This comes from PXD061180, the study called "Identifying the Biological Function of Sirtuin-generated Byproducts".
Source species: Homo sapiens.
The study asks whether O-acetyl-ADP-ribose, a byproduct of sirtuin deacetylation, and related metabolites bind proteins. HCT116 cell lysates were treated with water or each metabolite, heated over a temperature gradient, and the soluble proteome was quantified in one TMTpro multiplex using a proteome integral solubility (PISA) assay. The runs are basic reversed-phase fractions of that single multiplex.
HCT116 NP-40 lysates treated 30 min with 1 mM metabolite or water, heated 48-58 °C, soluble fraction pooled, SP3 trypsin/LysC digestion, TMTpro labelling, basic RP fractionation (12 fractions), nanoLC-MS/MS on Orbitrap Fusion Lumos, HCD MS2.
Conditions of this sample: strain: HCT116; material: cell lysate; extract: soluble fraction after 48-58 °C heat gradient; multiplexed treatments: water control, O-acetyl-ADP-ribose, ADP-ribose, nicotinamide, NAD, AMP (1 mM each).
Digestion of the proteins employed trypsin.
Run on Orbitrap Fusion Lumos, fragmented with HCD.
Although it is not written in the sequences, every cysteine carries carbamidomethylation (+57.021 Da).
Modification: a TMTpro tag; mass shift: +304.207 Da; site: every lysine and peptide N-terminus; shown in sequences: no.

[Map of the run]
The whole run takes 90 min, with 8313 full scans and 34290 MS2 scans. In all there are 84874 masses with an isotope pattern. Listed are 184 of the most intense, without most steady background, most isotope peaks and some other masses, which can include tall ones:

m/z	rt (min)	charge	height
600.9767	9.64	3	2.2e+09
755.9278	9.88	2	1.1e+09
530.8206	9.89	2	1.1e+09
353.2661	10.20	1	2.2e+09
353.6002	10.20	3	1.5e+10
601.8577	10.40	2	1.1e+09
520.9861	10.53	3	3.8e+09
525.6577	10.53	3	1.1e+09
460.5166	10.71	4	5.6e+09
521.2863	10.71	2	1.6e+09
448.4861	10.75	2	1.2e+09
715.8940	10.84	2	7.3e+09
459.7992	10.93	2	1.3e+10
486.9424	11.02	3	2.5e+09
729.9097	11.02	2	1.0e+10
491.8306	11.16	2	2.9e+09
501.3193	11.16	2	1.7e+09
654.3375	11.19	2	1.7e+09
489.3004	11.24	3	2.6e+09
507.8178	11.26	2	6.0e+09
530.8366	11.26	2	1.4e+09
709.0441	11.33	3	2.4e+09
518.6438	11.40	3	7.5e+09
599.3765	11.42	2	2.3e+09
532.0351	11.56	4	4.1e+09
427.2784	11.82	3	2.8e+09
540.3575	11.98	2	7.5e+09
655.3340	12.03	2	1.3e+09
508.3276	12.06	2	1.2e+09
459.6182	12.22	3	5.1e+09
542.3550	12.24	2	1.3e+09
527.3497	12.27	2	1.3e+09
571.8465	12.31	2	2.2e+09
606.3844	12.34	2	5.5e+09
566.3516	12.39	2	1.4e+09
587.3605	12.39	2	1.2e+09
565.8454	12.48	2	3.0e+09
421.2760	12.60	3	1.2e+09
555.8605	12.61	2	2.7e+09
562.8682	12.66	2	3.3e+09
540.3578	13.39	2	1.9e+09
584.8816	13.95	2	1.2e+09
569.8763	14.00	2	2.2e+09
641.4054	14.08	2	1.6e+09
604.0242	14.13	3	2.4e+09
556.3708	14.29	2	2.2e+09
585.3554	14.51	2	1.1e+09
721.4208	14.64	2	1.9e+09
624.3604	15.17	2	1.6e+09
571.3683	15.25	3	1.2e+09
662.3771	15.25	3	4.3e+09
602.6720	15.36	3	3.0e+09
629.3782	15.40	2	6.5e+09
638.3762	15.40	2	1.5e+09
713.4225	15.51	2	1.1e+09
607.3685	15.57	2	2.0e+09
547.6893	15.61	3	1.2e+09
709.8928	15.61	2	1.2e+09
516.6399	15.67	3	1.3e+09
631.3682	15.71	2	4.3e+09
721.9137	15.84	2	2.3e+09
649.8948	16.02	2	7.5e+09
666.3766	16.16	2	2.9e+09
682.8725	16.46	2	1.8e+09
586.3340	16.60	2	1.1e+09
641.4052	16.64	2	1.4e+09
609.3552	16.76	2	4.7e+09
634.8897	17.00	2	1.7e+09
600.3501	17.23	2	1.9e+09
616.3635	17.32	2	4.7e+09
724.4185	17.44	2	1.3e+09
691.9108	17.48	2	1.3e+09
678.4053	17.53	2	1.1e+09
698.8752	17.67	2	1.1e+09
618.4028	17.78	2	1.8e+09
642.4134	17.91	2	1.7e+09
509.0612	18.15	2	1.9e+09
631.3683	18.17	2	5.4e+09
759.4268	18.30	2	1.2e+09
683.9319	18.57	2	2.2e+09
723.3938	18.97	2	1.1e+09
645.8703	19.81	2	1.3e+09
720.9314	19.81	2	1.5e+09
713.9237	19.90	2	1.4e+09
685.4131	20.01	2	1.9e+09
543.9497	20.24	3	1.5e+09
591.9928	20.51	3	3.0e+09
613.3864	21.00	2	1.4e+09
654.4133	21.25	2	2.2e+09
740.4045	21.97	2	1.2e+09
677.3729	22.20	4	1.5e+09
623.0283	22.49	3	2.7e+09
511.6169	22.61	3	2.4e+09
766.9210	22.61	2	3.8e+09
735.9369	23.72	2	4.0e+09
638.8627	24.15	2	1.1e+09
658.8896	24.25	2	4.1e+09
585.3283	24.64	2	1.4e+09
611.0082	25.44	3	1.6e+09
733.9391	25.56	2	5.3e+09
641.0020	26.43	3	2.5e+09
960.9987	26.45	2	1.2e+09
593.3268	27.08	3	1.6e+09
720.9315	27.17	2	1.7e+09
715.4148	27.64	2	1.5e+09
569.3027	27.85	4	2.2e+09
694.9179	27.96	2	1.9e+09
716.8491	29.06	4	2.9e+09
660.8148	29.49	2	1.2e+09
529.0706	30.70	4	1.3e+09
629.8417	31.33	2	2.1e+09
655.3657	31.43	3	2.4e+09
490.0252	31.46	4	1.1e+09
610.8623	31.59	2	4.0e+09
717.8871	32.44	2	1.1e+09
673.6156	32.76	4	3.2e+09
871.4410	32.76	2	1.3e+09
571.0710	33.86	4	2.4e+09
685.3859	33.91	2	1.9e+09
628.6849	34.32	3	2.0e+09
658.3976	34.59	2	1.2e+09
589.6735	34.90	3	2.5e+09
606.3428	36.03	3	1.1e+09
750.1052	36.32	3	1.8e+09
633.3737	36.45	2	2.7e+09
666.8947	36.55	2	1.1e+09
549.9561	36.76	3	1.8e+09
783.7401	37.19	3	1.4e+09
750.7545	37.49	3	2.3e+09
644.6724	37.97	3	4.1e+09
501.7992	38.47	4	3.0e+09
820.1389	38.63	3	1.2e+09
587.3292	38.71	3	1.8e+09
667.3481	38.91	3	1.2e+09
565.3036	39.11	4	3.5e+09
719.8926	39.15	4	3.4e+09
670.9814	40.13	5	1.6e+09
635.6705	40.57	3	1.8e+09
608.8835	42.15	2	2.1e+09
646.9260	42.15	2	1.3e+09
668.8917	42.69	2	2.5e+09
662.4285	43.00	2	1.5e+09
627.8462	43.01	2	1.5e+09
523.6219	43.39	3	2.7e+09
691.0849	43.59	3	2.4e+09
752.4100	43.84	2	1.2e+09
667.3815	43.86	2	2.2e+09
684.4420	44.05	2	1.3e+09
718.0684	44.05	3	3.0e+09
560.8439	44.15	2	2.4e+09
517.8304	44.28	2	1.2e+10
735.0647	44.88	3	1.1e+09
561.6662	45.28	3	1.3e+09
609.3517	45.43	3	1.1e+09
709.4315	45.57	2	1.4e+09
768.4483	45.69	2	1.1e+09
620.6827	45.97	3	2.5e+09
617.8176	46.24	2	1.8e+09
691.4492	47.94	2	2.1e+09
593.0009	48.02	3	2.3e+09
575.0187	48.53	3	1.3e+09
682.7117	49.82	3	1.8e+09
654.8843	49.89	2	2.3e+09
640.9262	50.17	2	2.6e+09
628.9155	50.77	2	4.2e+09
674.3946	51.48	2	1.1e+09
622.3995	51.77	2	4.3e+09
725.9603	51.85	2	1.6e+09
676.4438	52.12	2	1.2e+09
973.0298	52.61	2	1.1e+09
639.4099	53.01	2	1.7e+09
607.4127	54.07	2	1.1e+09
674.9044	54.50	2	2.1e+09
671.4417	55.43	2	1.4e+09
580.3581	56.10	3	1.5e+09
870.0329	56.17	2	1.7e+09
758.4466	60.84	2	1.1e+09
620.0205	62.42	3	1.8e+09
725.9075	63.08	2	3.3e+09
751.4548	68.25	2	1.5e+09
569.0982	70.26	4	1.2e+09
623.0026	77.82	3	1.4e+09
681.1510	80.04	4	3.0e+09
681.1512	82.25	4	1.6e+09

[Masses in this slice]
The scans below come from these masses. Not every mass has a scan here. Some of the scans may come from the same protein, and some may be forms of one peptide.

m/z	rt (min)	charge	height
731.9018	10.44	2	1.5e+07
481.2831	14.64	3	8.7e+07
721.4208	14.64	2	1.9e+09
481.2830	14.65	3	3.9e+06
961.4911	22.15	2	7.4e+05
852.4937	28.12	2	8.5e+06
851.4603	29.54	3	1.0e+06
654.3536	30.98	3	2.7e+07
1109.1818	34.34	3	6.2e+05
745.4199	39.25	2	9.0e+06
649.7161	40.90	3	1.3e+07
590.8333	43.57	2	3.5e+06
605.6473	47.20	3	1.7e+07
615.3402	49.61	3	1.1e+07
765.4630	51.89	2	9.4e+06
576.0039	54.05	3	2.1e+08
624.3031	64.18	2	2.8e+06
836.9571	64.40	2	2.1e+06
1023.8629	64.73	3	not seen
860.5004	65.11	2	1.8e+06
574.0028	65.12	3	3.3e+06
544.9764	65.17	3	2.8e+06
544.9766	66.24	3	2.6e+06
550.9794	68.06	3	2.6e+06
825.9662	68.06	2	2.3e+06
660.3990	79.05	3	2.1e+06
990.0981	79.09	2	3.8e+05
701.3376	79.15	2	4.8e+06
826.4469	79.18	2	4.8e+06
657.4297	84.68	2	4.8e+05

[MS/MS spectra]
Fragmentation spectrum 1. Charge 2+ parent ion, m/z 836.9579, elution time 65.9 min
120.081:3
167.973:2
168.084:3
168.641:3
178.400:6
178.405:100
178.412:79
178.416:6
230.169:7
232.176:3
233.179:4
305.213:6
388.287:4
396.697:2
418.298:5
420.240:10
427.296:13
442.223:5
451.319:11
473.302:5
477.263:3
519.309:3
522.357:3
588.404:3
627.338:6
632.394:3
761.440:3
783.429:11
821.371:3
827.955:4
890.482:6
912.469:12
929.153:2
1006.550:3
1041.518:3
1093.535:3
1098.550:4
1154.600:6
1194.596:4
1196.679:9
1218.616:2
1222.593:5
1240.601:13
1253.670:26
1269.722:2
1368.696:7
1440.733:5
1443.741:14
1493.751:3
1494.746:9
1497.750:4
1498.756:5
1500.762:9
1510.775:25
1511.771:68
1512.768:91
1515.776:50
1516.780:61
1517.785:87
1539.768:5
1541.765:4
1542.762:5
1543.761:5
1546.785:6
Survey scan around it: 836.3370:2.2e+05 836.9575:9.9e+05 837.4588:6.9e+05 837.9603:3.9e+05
ID: unknown

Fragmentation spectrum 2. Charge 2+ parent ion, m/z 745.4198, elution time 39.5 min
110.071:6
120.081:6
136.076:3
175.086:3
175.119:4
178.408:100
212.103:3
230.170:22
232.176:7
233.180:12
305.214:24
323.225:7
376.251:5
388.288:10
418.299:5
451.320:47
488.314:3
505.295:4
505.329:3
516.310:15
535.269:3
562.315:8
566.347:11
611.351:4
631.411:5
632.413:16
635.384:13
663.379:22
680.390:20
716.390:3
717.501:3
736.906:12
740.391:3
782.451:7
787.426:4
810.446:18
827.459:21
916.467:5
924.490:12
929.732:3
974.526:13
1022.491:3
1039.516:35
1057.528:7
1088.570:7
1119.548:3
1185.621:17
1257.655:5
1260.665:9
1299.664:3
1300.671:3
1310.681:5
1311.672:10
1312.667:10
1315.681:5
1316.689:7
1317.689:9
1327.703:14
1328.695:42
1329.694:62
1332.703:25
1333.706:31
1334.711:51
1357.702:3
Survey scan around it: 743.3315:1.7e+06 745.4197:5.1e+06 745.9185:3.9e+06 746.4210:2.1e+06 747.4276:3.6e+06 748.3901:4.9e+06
ID: PNFFNDK, 99%
Labelled peaks:
- y1, 451.320
- y2, 566.347
- y3, 680.390
- y4, 827.459
- y5, 974.526
- y6, 1088.570
- b2, 516.310
- b3, 663.379
- b4, 810.446
- b5, 924.490
- b6, 1039.516
- b6-17, 1022.491
- a2, 488.314
- a3, 635.384
- a4, 782.451
- p-17^2, 736.906
- imm F, 120.081
- intact tag, 305.214

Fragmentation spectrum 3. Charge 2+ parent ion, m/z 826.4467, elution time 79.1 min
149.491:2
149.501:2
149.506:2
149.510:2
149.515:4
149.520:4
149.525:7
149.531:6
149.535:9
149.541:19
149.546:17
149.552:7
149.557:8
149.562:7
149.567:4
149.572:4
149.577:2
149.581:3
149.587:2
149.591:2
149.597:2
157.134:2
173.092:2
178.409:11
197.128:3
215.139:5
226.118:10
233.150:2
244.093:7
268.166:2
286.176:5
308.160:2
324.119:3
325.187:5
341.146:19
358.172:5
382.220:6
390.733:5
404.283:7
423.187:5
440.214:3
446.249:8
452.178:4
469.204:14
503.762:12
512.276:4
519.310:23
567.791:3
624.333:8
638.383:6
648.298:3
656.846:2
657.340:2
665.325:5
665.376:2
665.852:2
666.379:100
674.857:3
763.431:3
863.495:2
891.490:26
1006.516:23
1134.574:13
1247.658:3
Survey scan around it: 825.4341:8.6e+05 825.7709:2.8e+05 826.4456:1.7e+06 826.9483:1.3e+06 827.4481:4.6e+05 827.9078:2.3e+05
ID: VDFPQDQLTALT, 99%
Labelled peaks:
- y2, 233.150
- b1, 404.283
- b2, 519.310
- b3, 666.379
- b4, 763.431
- b5, 891.490
- b6, 1006.516
- b7, 1134.574
- b8, 1247.658
- y2-18, 215.139
- y3-18, 286.176
- a3, 638.383
- a5, 863.495
- int(TA), 173.092
- int(PQ), 226.118
- int(QD), 244.093
- int(PQD), 341.146
- int(PQDQ), 469.204

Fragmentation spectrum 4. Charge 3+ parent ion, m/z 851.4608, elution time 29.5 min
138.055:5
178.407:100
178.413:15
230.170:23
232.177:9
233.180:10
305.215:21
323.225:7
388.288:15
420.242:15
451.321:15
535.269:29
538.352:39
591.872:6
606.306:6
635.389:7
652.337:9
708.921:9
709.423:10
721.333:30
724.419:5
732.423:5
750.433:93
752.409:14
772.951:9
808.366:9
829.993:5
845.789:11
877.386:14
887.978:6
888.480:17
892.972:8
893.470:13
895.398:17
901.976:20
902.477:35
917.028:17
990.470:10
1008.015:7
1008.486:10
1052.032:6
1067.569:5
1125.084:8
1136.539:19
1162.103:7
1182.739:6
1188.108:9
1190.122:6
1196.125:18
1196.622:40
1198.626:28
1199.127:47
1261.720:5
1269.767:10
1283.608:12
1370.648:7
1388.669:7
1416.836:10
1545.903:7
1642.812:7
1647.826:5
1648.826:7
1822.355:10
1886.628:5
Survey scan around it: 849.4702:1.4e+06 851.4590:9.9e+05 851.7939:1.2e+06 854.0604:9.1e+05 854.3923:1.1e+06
ID: DDADSSIQFSKPDSK, 99%
Labelled peaks:
- y1, 451.321
- y2, 538.352
- y4, 750.433
- y5, 1182.739
- y5^2, 591.872
- y6, 1269.767
- y6^2, 635.389
- y7, 1416.836
- y7^2, 708.921
- y8^2, 772.951
- b1, 420.242
- b2, 535.269
- b3, 606.306
- b4, 721.333
- b5, 808.366
- b6, 895.398
- b7, 1008.486
- b8, 1136.539
- b9, 1283.608
- b10, 1370.648
- b11^2, 901.976
- b13^2, 1008.015
- y4-18, 732.423
- b6-18, 877.386
- b7-18, 990.470
- b11-18^2, 892.972
- b11-17^2, 893.470
- p-17^3, 845.789
- intact tag, 305.215
- y7^2+i, 709.423
- b11^2+i, 902.477

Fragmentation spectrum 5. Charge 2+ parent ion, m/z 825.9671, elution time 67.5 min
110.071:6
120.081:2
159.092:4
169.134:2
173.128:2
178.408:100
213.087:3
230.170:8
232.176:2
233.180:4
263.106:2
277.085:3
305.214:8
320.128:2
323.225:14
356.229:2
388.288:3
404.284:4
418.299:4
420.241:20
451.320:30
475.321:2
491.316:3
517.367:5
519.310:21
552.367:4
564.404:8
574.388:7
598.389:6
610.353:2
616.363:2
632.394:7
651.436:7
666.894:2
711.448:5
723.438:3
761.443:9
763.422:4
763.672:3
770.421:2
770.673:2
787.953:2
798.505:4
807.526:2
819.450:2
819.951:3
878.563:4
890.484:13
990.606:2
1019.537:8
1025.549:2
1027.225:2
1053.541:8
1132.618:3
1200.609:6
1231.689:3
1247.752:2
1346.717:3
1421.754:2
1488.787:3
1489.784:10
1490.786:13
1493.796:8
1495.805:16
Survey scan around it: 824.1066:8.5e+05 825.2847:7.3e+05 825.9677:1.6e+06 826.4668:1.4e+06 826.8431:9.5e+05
ID: DVIEEYFK, 99%
Labelled peaks:
- y1, 451.320
- y2, 598.389
- y5, 1019.537
- y6, 1132.618
- y7, 1231.689
- b1, 420.241
- b2, 519.310
- b3, 632.394
- b4, 761.443
- b5, 890.484
- b6, 1053.541
- b7, 1200.609
- a2, 491.316
- a6, 1025.549
- imm F, 120.081
- intact tag, 305.214

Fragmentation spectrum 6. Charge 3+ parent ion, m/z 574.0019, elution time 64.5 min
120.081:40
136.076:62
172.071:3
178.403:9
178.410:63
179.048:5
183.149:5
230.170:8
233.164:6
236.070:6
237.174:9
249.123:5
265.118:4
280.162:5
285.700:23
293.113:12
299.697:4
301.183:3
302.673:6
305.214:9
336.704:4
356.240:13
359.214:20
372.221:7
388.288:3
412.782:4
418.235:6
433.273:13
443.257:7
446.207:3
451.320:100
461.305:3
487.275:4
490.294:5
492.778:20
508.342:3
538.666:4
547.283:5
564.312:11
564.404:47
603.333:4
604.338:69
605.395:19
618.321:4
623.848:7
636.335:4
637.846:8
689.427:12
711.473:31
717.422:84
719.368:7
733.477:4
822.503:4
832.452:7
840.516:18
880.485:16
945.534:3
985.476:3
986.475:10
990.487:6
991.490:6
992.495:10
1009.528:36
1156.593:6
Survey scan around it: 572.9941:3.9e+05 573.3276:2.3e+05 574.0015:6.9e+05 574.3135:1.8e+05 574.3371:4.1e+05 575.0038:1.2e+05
ID: QGNLYEFLK, 99%
Labelled peaks:
- y1, 451.320
- y2, 564.404
- y3, 711.473
- y3^2, 356.240
- y4, 840.516
- b1, 433.273
- b2, 490.294
- b3, 604.338
- b4, 717.422
- b5, 880.485
- b6, 1009.528
- b7, 1156.593
- y4-18, 822.503
- b6-17, 992.495
- a4, 689.427
- int(GN), 172.071
- int(YE-28), 265.118
- int(YE), 293.113
- imm F, 120.081
- imm Y, 136.076
- intact tag, 305.214

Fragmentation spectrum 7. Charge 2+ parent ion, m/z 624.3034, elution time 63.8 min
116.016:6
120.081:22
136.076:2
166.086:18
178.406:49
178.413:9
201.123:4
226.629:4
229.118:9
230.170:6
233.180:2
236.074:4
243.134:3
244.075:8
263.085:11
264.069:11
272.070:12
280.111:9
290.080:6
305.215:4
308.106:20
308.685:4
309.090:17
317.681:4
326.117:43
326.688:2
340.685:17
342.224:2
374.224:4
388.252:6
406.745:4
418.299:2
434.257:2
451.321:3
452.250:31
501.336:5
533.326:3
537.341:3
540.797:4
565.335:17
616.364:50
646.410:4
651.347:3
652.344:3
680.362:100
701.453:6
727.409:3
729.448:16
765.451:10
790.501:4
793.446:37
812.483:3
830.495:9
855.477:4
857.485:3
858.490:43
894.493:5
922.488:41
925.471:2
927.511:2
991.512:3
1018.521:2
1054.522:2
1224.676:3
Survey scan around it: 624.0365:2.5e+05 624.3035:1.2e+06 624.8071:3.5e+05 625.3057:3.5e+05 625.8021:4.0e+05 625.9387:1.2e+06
ID: DM[+15.9949]LLECF, 75%; or M[+15.9949]DLLECF, 20%
The peaks leave doubt about the order of one residue pair.
Labelled peaks (best match):
- y1, 166.086
- y2, 326.117
- b3, 680.362
- b4, 793.446
- b5, 922.488
- y2-18, 308.106
- b3-64, 616.364
- b4-64, 729.448
- b5-64, 858.490
- b6-64, 1018.521
- a4, 765.451
- a5, 894.493
- imm F, 120.081
- intact tag, 305.215

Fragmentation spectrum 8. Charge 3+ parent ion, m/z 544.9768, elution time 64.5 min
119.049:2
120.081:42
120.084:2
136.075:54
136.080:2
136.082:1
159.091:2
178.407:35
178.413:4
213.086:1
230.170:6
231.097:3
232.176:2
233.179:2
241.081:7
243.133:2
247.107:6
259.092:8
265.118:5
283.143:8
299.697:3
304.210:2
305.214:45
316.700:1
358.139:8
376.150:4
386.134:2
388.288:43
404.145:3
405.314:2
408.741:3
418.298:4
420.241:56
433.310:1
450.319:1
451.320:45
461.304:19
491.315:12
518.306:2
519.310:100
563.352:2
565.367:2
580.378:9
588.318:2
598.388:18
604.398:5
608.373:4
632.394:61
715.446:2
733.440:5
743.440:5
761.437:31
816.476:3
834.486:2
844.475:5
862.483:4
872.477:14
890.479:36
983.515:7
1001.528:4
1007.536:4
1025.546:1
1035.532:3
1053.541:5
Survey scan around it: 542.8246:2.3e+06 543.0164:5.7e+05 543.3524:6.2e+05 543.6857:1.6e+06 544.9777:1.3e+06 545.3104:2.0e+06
ID: no reliable match

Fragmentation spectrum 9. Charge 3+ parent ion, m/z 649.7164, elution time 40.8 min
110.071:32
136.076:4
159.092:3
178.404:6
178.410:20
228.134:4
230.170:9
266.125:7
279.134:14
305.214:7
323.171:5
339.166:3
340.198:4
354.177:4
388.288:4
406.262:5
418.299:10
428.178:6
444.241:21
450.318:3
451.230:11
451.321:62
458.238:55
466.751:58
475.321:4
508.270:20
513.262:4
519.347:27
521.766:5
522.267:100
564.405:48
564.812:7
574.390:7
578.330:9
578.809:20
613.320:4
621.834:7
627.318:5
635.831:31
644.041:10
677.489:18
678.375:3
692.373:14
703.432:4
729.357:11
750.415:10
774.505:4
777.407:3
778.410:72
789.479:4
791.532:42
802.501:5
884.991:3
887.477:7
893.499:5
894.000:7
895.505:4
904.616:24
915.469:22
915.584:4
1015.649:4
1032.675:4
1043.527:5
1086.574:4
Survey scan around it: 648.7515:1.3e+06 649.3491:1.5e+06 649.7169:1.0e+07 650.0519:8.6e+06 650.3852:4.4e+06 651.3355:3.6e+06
ID: LCAEHQINLIK, 99%
Labelled peaks:
- y1, 451.321
- y2, 564.405
- y3, 677.489
- y4, 791.532
- y5, 904.616
- y6, 1032.675
- b1, 418.299
- b2, 578.330
- b4, 778.410
- b5, 915.469
- b5^2, 458.238
- b6, 1043.527
- b6^2, 522.267
- b7^2, 578.809
- b8^2, 635.831
- b9^2, 692.373
- y4-17, 774.505
- y6-17, 1015.649
- b6-18^2, 513.262
- b8-17^2, 627.318
- a4, 750.415
- a5, 887.477
- p-17^3, 644.041
- int(IN), 228.134
- int(HQ), 266.125
- imm H, 110.071
- intact tag, 305.214

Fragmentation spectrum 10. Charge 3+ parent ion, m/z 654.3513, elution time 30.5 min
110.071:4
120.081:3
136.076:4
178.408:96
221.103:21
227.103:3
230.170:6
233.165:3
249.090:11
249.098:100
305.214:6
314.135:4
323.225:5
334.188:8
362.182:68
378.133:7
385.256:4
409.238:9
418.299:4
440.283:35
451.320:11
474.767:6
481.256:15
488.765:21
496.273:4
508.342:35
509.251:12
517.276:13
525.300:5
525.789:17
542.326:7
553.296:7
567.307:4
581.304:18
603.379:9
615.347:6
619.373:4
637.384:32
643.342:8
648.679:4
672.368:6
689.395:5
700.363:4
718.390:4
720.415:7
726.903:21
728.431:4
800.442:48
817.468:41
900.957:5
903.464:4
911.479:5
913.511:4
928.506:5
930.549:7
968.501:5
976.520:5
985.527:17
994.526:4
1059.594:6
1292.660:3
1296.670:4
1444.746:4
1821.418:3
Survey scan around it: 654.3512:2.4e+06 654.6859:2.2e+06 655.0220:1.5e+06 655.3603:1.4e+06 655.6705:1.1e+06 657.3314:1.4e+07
ID: Q[-17.0265]HLFYGQYEGK, 70%
Labelled peaks:
- y1, 451.320
- y2, 508.342
- y3, 637.384
- y4, 800.442
- y5, 928.506
- y6, 985.527
- b5, 976.520
- b5^2, 488.765
- b6^2, 517.276
- b7^2, 581.304
- y3-18, 619.373
- y5-17, 911.479
- y6-17, 968.501
- p-17^3, 648.679
- imm H, 110.071
- imm F, 120.081
- imm Y, 136.076
- intact tag, 305.214

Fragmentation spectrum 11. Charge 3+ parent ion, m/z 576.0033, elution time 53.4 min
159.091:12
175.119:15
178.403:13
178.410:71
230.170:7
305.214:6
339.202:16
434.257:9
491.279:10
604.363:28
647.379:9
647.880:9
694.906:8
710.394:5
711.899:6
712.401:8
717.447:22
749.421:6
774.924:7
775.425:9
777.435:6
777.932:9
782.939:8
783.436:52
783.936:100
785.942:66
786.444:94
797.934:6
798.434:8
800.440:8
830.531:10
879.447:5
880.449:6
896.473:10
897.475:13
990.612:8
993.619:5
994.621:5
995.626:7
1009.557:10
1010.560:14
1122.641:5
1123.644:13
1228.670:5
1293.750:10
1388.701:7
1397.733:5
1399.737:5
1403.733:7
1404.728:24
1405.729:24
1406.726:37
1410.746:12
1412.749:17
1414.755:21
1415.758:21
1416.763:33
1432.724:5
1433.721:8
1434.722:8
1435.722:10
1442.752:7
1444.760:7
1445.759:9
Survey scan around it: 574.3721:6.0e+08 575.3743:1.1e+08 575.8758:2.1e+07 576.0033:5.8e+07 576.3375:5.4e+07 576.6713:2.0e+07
ID: unassigned

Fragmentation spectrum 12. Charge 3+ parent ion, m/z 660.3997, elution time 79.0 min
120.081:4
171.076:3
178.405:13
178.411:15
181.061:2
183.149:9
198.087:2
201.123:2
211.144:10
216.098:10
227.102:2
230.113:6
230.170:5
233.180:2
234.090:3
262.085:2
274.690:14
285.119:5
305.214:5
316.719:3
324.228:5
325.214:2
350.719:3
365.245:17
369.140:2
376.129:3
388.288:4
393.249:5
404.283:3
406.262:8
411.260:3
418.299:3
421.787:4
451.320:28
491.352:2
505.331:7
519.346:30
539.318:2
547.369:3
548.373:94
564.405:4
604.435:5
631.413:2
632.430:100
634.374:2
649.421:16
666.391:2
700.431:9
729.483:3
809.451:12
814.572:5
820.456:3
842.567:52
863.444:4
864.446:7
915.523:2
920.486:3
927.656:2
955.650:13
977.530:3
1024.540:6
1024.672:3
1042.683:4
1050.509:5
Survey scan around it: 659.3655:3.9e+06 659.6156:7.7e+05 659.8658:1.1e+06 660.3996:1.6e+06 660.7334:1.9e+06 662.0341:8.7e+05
ID: TIIPLISQCTPK, 99%
Labelled peaks:
- y1, 451.320
- y2, 548.373
- y2^2, 274.690
- y3, 649.421
- y3^2, 325.214
- y4, 809.451
- y6, 1024.540
- b1, 406.262
- b2, 519.346
- b3, 632.430
- b4, 729.483
- b5, 842.567
- b6, 955.650
- b7, 1042.683
- y3-18, 631.413
- y5-17, 920.486
- b7-18, 1024.672
- a2, 491.352
- a3, 604.435
- a5, 814.572
- a6, 927.656
- int(IP-28), 183.149
- int(SQ-18), 198.087
- int(IS), 201.123
- int(IP), 211.144
- int(SQ), 216.098
- int(CT-28), 234.090
- int(CT), 262.085
- int(IIP), 324.228
- int(SQC), 376.129
- int(PLIS), 411.260
- int(PLISQ), 539.318
- intact tag, 305.214

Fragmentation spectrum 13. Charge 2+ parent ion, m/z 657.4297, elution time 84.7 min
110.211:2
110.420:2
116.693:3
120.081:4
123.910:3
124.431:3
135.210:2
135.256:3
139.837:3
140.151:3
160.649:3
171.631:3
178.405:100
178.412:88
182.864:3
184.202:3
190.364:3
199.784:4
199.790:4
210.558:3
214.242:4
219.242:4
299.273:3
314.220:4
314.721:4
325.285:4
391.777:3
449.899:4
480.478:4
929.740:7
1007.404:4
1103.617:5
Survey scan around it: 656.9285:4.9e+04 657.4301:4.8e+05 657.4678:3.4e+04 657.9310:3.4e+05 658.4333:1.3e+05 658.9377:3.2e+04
ID: none found

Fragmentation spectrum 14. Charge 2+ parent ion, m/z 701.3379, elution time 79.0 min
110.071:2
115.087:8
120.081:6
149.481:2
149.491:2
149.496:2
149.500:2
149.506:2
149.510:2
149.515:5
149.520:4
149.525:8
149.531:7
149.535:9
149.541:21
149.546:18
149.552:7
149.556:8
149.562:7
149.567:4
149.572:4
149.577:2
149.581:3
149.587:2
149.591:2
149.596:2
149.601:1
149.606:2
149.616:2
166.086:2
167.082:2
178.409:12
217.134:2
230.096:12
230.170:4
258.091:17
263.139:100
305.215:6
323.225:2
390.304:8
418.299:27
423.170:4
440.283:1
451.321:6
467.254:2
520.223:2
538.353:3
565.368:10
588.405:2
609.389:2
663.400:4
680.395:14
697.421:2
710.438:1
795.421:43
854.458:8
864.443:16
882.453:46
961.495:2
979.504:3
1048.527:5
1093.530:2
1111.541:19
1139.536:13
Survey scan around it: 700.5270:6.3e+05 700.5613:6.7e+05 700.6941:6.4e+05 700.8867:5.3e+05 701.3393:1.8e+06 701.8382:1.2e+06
ID: IFDDSPCPF, 99%
Labelled peaks:
- y1, 166.086
- y2, 263.139
- y3, 423.170
- y4, 520.223
- b1, 418.299
- b2, 565.368
- b3, 680.395
- b4, 795.421
- b5, 882.453
- b6, 979.504
- b7, 1139.536
- b5-18, 864.443
- b6-18, 961.495
- a1, 390.304
- a5, 854.458
- a7, 1111.541
- int(PC-28), 230.096
- int(PC), 258.091
- imm F, 120.081
- intact tag, 305.215

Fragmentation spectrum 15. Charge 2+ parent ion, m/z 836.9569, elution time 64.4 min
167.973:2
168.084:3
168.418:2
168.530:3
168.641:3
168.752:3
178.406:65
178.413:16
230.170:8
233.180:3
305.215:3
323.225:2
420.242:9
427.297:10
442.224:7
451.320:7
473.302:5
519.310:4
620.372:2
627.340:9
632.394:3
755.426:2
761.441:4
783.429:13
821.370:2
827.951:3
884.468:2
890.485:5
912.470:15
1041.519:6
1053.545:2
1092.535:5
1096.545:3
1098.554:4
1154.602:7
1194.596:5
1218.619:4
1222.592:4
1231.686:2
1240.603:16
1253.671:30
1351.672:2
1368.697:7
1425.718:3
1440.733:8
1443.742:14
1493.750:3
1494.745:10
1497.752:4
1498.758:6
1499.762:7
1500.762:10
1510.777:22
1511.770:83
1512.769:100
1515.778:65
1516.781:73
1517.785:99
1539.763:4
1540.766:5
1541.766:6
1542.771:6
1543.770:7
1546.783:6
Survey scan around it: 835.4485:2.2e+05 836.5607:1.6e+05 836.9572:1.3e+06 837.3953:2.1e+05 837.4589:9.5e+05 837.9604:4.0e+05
ID: unassigned

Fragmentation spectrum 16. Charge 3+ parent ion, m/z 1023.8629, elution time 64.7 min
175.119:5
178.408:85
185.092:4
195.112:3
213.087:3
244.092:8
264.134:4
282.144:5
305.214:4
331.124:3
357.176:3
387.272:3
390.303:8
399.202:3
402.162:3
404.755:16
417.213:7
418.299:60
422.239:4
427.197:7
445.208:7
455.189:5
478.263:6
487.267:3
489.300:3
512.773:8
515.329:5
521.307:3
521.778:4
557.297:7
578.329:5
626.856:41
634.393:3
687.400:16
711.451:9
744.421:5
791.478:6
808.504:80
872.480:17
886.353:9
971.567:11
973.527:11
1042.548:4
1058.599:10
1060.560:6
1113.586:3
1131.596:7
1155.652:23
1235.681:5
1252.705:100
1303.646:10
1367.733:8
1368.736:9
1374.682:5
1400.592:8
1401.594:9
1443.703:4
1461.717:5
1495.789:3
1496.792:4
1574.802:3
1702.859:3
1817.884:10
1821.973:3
ID: LPGDGQTSAGDASLQDPPSYPPVQVIR, 99%
Labelled peaks:
- y1, 175.119
- y3, 387.272
- y4, 515.329
- y6, 711.451
- y7, 808.504
- y7^2, 404.755
- y8, 971.567
- y9, 1058.599
- y10, 1155.652
- y10^2, 578.329
- y11, 1252.705
- y11^2, 626.856
- y12, 1367.733
- y13, 1495.789
- b1, 418.299
- b4, 687.400
- b5, 744.421
- b6, 872.480
- b7, 973.527
- b8, 1060.560
- b9, 1131.596
- b11, 1303.646
- b12, 1374.682
- b13, 1461.717
- b14, 1574.802
- b15, 1702.859
- b16, 1817.884
- y7-17, 791.478
- y11-17, 1235.681
- b8-18, 1042.548
- b9-18, 1113.586
- b13-18, 1443.703
- a1, 390.303
- int(PS), 185.092
- int(PP), 195.112
- int(DP), 213.087
- int(QD), 244.092
- int(PPS-18), 264.134
- int(PPS), 282.144
- int(SAGD), 331.124
- int(LQD), 357.176
- int(DGQT), 402.162
- int(PPVQ), 422.239
- int(PPSY), 445.208
- int(PGDGQ), 455.189
- int(PPVQV), 521.307
- int(PPVQVI), 634.393
- intact tag, 305.214
- y12+i, 1368.736
- y13+i, 1496.792

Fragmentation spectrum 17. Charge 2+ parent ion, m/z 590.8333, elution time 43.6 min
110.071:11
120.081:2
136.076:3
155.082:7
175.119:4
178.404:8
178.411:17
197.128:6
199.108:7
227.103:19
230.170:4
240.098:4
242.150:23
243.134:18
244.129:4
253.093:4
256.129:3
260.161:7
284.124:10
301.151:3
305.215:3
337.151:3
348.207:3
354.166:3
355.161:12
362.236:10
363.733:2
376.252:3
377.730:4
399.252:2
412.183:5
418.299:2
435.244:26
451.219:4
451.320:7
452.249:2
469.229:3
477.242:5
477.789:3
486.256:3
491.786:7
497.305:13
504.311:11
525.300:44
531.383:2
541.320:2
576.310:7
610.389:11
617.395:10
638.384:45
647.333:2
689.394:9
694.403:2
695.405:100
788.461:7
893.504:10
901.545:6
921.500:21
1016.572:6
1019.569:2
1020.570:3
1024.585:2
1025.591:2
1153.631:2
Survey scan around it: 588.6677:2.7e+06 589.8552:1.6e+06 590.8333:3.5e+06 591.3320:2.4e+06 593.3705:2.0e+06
ID: GYLGPEQL, 90%
Labelled peaks:
- y2, 260.161
- y4, 486.256
- b1, 362.236
- b2, 525.300
- b3, 638.384
- b4, 695.405
- b6, 921.500
- y2-18, 242.150
- y2-17, 243.134
- y4-17, 469.229
- a2, 497.305
- a3, 610.389
- a6, 893.504
- int(GP), 155.082
- int(PE-28), 199.108
- int(PE), 227.103
- int(GPE), 284.124
- int(PEQ-18), 337.151
- int(PEQ), 355.161
- int(GPEQ), 412.183
- imm Y, 136.076
- intact tag, 305.215

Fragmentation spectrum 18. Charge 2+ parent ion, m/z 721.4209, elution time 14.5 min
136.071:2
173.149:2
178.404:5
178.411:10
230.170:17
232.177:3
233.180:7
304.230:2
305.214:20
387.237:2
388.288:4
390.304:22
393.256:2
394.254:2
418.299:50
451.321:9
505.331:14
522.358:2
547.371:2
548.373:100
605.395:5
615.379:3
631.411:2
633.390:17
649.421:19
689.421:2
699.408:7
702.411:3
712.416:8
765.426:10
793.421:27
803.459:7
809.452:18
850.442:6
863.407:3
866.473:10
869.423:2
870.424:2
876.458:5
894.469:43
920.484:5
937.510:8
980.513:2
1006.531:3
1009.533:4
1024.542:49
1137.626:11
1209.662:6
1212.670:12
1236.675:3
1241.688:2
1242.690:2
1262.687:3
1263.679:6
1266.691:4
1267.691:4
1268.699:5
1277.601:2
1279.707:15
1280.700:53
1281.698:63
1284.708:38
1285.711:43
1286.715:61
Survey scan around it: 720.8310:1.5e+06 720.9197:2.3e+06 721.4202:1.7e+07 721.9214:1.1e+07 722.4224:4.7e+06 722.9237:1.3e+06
Relative to scan 12, this peptide measures about 537.35 Da lighter. Shared peaks include scan 12's y1, y2, y3, y4 and y6. Moved by the same mass: that scan's b6 to 418.299 (b1 here), b7 to 505.331 (b2 here).
ID: ISQCTPK, 99%
Labelled peaks:
- y1, 451.321
- y2, 548.373
- y3, 649.421
- y4, 809.452
- y5, 937.510
- y6, 1024.542
- b1, 418.299
- b2, 505.331
- b3, 633.390
- b4, 793.421
- b5, 894.469
- y3-18, 631.411
- y5-17, 920.484
- y6-18, 1006.531
- b3-18, 615.379
- b5-18, 876.458
- a1, 390.304
- a3, 605.395
- a4, 765.426
- a5, 866.473
- p-18^2, 712.416
- intact tag, 305.214

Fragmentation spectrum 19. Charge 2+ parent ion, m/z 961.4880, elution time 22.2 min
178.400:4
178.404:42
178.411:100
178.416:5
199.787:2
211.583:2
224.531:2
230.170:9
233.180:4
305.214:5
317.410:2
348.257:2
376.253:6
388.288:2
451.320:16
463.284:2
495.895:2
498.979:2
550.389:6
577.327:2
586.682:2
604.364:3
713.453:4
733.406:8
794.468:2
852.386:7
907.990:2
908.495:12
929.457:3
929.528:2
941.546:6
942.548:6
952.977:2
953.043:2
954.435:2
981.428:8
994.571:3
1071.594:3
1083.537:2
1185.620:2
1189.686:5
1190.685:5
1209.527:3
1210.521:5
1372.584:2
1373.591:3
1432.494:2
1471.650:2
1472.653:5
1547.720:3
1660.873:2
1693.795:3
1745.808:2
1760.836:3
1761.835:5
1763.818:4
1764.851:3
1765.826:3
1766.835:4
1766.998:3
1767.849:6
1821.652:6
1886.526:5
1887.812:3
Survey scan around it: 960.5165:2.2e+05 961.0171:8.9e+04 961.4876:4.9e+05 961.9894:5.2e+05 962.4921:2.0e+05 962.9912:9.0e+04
ID: ASNCDEPMYVK, 99%
Labelled peaks:
- y1, 451.320
- y2, 550.389
- y3, 713.453
- y5, 941.546
- y7, 1185.620
- b1, 376.253
- b2, 463.284
- b3, 577.327
- b5, 852.386
- b6, 981.428
- b8, 1209.527
- b9, 1372.584
- b10, 1471.650
- a1, 348.257
- p-17^2, 952.977
- intact tag, 305.214
- y5+i, 942.548

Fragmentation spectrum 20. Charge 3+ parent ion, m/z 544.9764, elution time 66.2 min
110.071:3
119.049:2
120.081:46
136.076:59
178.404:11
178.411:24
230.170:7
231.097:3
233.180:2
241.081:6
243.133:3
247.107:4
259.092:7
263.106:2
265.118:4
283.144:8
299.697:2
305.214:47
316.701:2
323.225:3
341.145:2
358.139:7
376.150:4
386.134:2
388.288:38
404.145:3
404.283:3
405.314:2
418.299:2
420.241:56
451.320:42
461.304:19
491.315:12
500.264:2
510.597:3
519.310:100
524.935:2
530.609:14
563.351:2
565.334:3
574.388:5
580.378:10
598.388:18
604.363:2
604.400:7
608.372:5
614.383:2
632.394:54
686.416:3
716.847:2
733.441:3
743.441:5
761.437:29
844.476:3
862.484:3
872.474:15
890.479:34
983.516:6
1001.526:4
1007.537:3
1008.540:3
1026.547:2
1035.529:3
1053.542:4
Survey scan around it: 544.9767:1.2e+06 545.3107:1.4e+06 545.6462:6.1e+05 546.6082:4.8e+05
ID: no peptide assigned

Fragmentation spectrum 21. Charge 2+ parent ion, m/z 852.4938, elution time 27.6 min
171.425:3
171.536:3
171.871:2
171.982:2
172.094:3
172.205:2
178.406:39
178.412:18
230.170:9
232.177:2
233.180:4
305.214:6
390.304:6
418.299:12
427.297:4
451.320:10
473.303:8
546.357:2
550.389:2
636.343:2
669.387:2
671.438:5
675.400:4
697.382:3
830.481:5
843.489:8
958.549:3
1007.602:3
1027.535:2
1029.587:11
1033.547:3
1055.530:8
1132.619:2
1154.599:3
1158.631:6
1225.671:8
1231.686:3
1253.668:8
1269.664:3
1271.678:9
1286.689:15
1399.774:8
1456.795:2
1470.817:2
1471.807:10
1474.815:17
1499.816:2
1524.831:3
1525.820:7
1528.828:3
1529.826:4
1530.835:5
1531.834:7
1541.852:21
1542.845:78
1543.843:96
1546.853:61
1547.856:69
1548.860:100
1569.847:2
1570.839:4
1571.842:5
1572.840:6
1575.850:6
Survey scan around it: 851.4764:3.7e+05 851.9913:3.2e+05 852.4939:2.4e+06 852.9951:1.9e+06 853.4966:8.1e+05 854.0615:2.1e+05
ID: IQEAGTEVVK and a sodium ion in place of a proton (+21.982 Da), position not fixed by the fragments, 40%
Labelled peaks:
- y1, 451.320
- y2, 550.389
- y6, 958.549
- y7, 1029.587
- y8, 1158.631
- y9, 1286.689
- b1, 418.299
- b2, 546.357
- b3, 675.400
- b7, 1055.530
- b8, 1154.599
- b9, 1253.668
- y9-17, 1269.664
- a1, 390.304
- a7, 1027.535
- a9, 1225.671
- p-18^2, 843.489
- intact tag, 305.214

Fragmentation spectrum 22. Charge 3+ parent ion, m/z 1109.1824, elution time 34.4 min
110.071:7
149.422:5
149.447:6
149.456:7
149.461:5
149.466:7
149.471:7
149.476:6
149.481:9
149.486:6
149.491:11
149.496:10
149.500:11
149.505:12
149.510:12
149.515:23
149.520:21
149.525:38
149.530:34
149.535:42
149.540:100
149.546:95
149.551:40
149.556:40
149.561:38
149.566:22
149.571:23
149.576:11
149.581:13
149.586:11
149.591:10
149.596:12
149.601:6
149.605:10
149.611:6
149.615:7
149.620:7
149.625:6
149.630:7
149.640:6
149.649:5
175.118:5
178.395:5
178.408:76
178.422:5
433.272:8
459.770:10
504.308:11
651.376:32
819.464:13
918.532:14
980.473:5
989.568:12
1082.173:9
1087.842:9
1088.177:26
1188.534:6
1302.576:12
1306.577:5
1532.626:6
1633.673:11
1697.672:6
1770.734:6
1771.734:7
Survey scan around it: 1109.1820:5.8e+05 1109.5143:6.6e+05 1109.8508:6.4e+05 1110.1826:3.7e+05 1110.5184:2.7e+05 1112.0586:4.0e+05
ID: QAFPAVAQCTLHTDDNATM[+15.9949]QNGGECLR, 90%
Labelled peaks:
- y1, 175.118
- y15, 1697.672
- b1, 433.272
- b2, 504.308
- b3, 651.376
- b5, 819.464
- b6, 918.532
- b7, 989.568
- b15^2, 980.473
- y12-64, 1302.576
- y14-64, 1532.626
- y15-64, 1633.673
- y16-64, 1770.734
- b19-17^2, 1188.534
- p-64^3, 1087.842
- imm H, 110.071
- p-64^3+i, 1088.177
- y16-64+i, 1771.734

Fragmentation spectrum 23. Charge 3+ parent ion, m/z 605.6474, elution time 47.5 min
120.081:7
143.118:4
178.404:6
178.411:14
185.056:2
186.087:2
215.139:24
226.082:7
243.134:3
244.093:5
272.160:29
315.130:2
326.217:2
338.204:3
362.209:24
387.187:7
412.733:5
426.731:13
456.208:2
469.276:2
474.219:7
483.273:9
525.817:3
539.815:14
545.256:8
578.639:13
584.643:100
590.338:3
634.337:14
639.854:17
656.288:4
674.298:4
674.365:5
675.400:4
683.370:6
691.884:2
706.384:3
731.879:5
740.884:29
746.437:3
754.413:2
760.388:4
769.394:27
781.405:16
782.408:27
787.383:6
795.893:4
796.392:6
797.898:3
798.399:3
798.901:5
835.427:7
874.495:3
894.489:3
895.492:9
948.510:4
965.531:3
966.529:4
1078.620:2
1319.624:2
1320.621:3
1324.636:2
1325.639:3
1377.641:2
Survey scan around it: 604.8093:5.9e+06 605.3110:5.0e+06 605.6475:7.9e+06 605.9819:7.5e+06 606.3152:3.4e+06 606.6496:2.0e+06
ID: unassigned

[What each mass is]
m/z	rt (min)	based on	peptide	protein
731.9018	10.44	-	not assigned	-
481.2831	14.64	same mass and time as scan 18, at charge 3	ISQCTPK	MDH2
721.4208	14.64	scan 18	ISQCTPK	MDH2
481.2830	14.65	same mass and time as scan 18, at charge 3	ISQCTPK	MDH2
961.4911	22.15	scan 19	ASNCDEPMYVK	RPS12
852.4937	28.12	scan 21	IQEAGTEVVK + a sodium ion in place of a proton (+21.982 Da) (site open) (only a guess)	MDH2, if the peptide is right
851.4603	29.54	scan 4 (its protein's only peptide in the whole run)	DDADSSIQFSKPDSK	SPRED1 (rests on one peptide)
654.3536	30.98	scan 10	Q[-17.0265]HLFYGQYEGK (uncertain)	IPO9, if the peptide is right
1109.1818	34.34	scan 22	QAFPAVAQCTLHTDDNATM[+15.9949]QNGGECLR	IPO9
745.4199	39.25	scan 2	PNFFNDK	NT5DC3
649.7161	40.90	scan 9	LCAEHQINLIK	RPS12
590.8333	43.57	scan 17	GYLGPEQL	MDH2
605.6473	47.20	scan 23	not assigned	-
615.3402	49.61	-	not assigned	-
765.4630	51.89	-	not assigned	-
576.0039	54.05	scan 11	not assigned	-
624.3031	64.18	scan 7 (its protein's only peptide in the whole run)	DM[+15.9949]LLECF (uncertain)	NCAPG2, if the peptide is right (rests on one peptide)
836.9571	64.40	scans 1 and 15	not assigned	-
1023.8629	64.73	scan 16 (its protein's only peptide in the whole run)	LPGDGQTSAGDASLQDPPSYPPVQVIR	TMEM44 (rests on one peptide)
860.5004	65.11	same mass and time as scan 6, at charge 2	QGNLYEFLK	NT5DC3
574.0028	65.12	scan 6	QGNLYEFLK	NT5DC3
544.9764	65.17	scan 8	not assigned	-
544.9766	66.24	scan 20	not assigned	-
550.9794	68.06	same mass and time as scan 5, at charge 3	DVIEEYFK	RPS12
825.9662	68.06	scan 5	DVIEEYFK	RPS12
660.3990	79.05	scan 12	TIIPLISQCTPK	MDH2
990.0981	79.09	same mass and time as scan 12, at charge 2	TIIPLISQCTPK	MDH2
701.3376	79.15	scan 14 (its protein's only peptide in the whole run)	IFDDSPCPF	SLC44A2 (rests on one peptide)
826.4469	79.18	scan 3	VDFPQDQLTALT	MDH2
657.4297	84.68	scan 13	not assigned	-

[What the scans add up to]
- Scans 2 and 6: 2 peptides of 5'-nucleotidase domain-containing protein 3 (NT5DC3, Q86UY8). These scans cover residues 332-338 and 367-375 of its 548 residues.
- Scans 3, 12, 17 and 18: 4 peptides of Malate dehydrogenase, mitochondrial (MDH2, P40926). These scans cover residues 79-86 and 204-227 of its 338 residues. Scan 21 may belong here too.
- Scans 5, 9 and 19: 3 peptides of Small ribosomal subunit protein eS12 (RPS12, P25398). These scans cover residues 53-63, 68-78 and 122-129 of its 132 residues.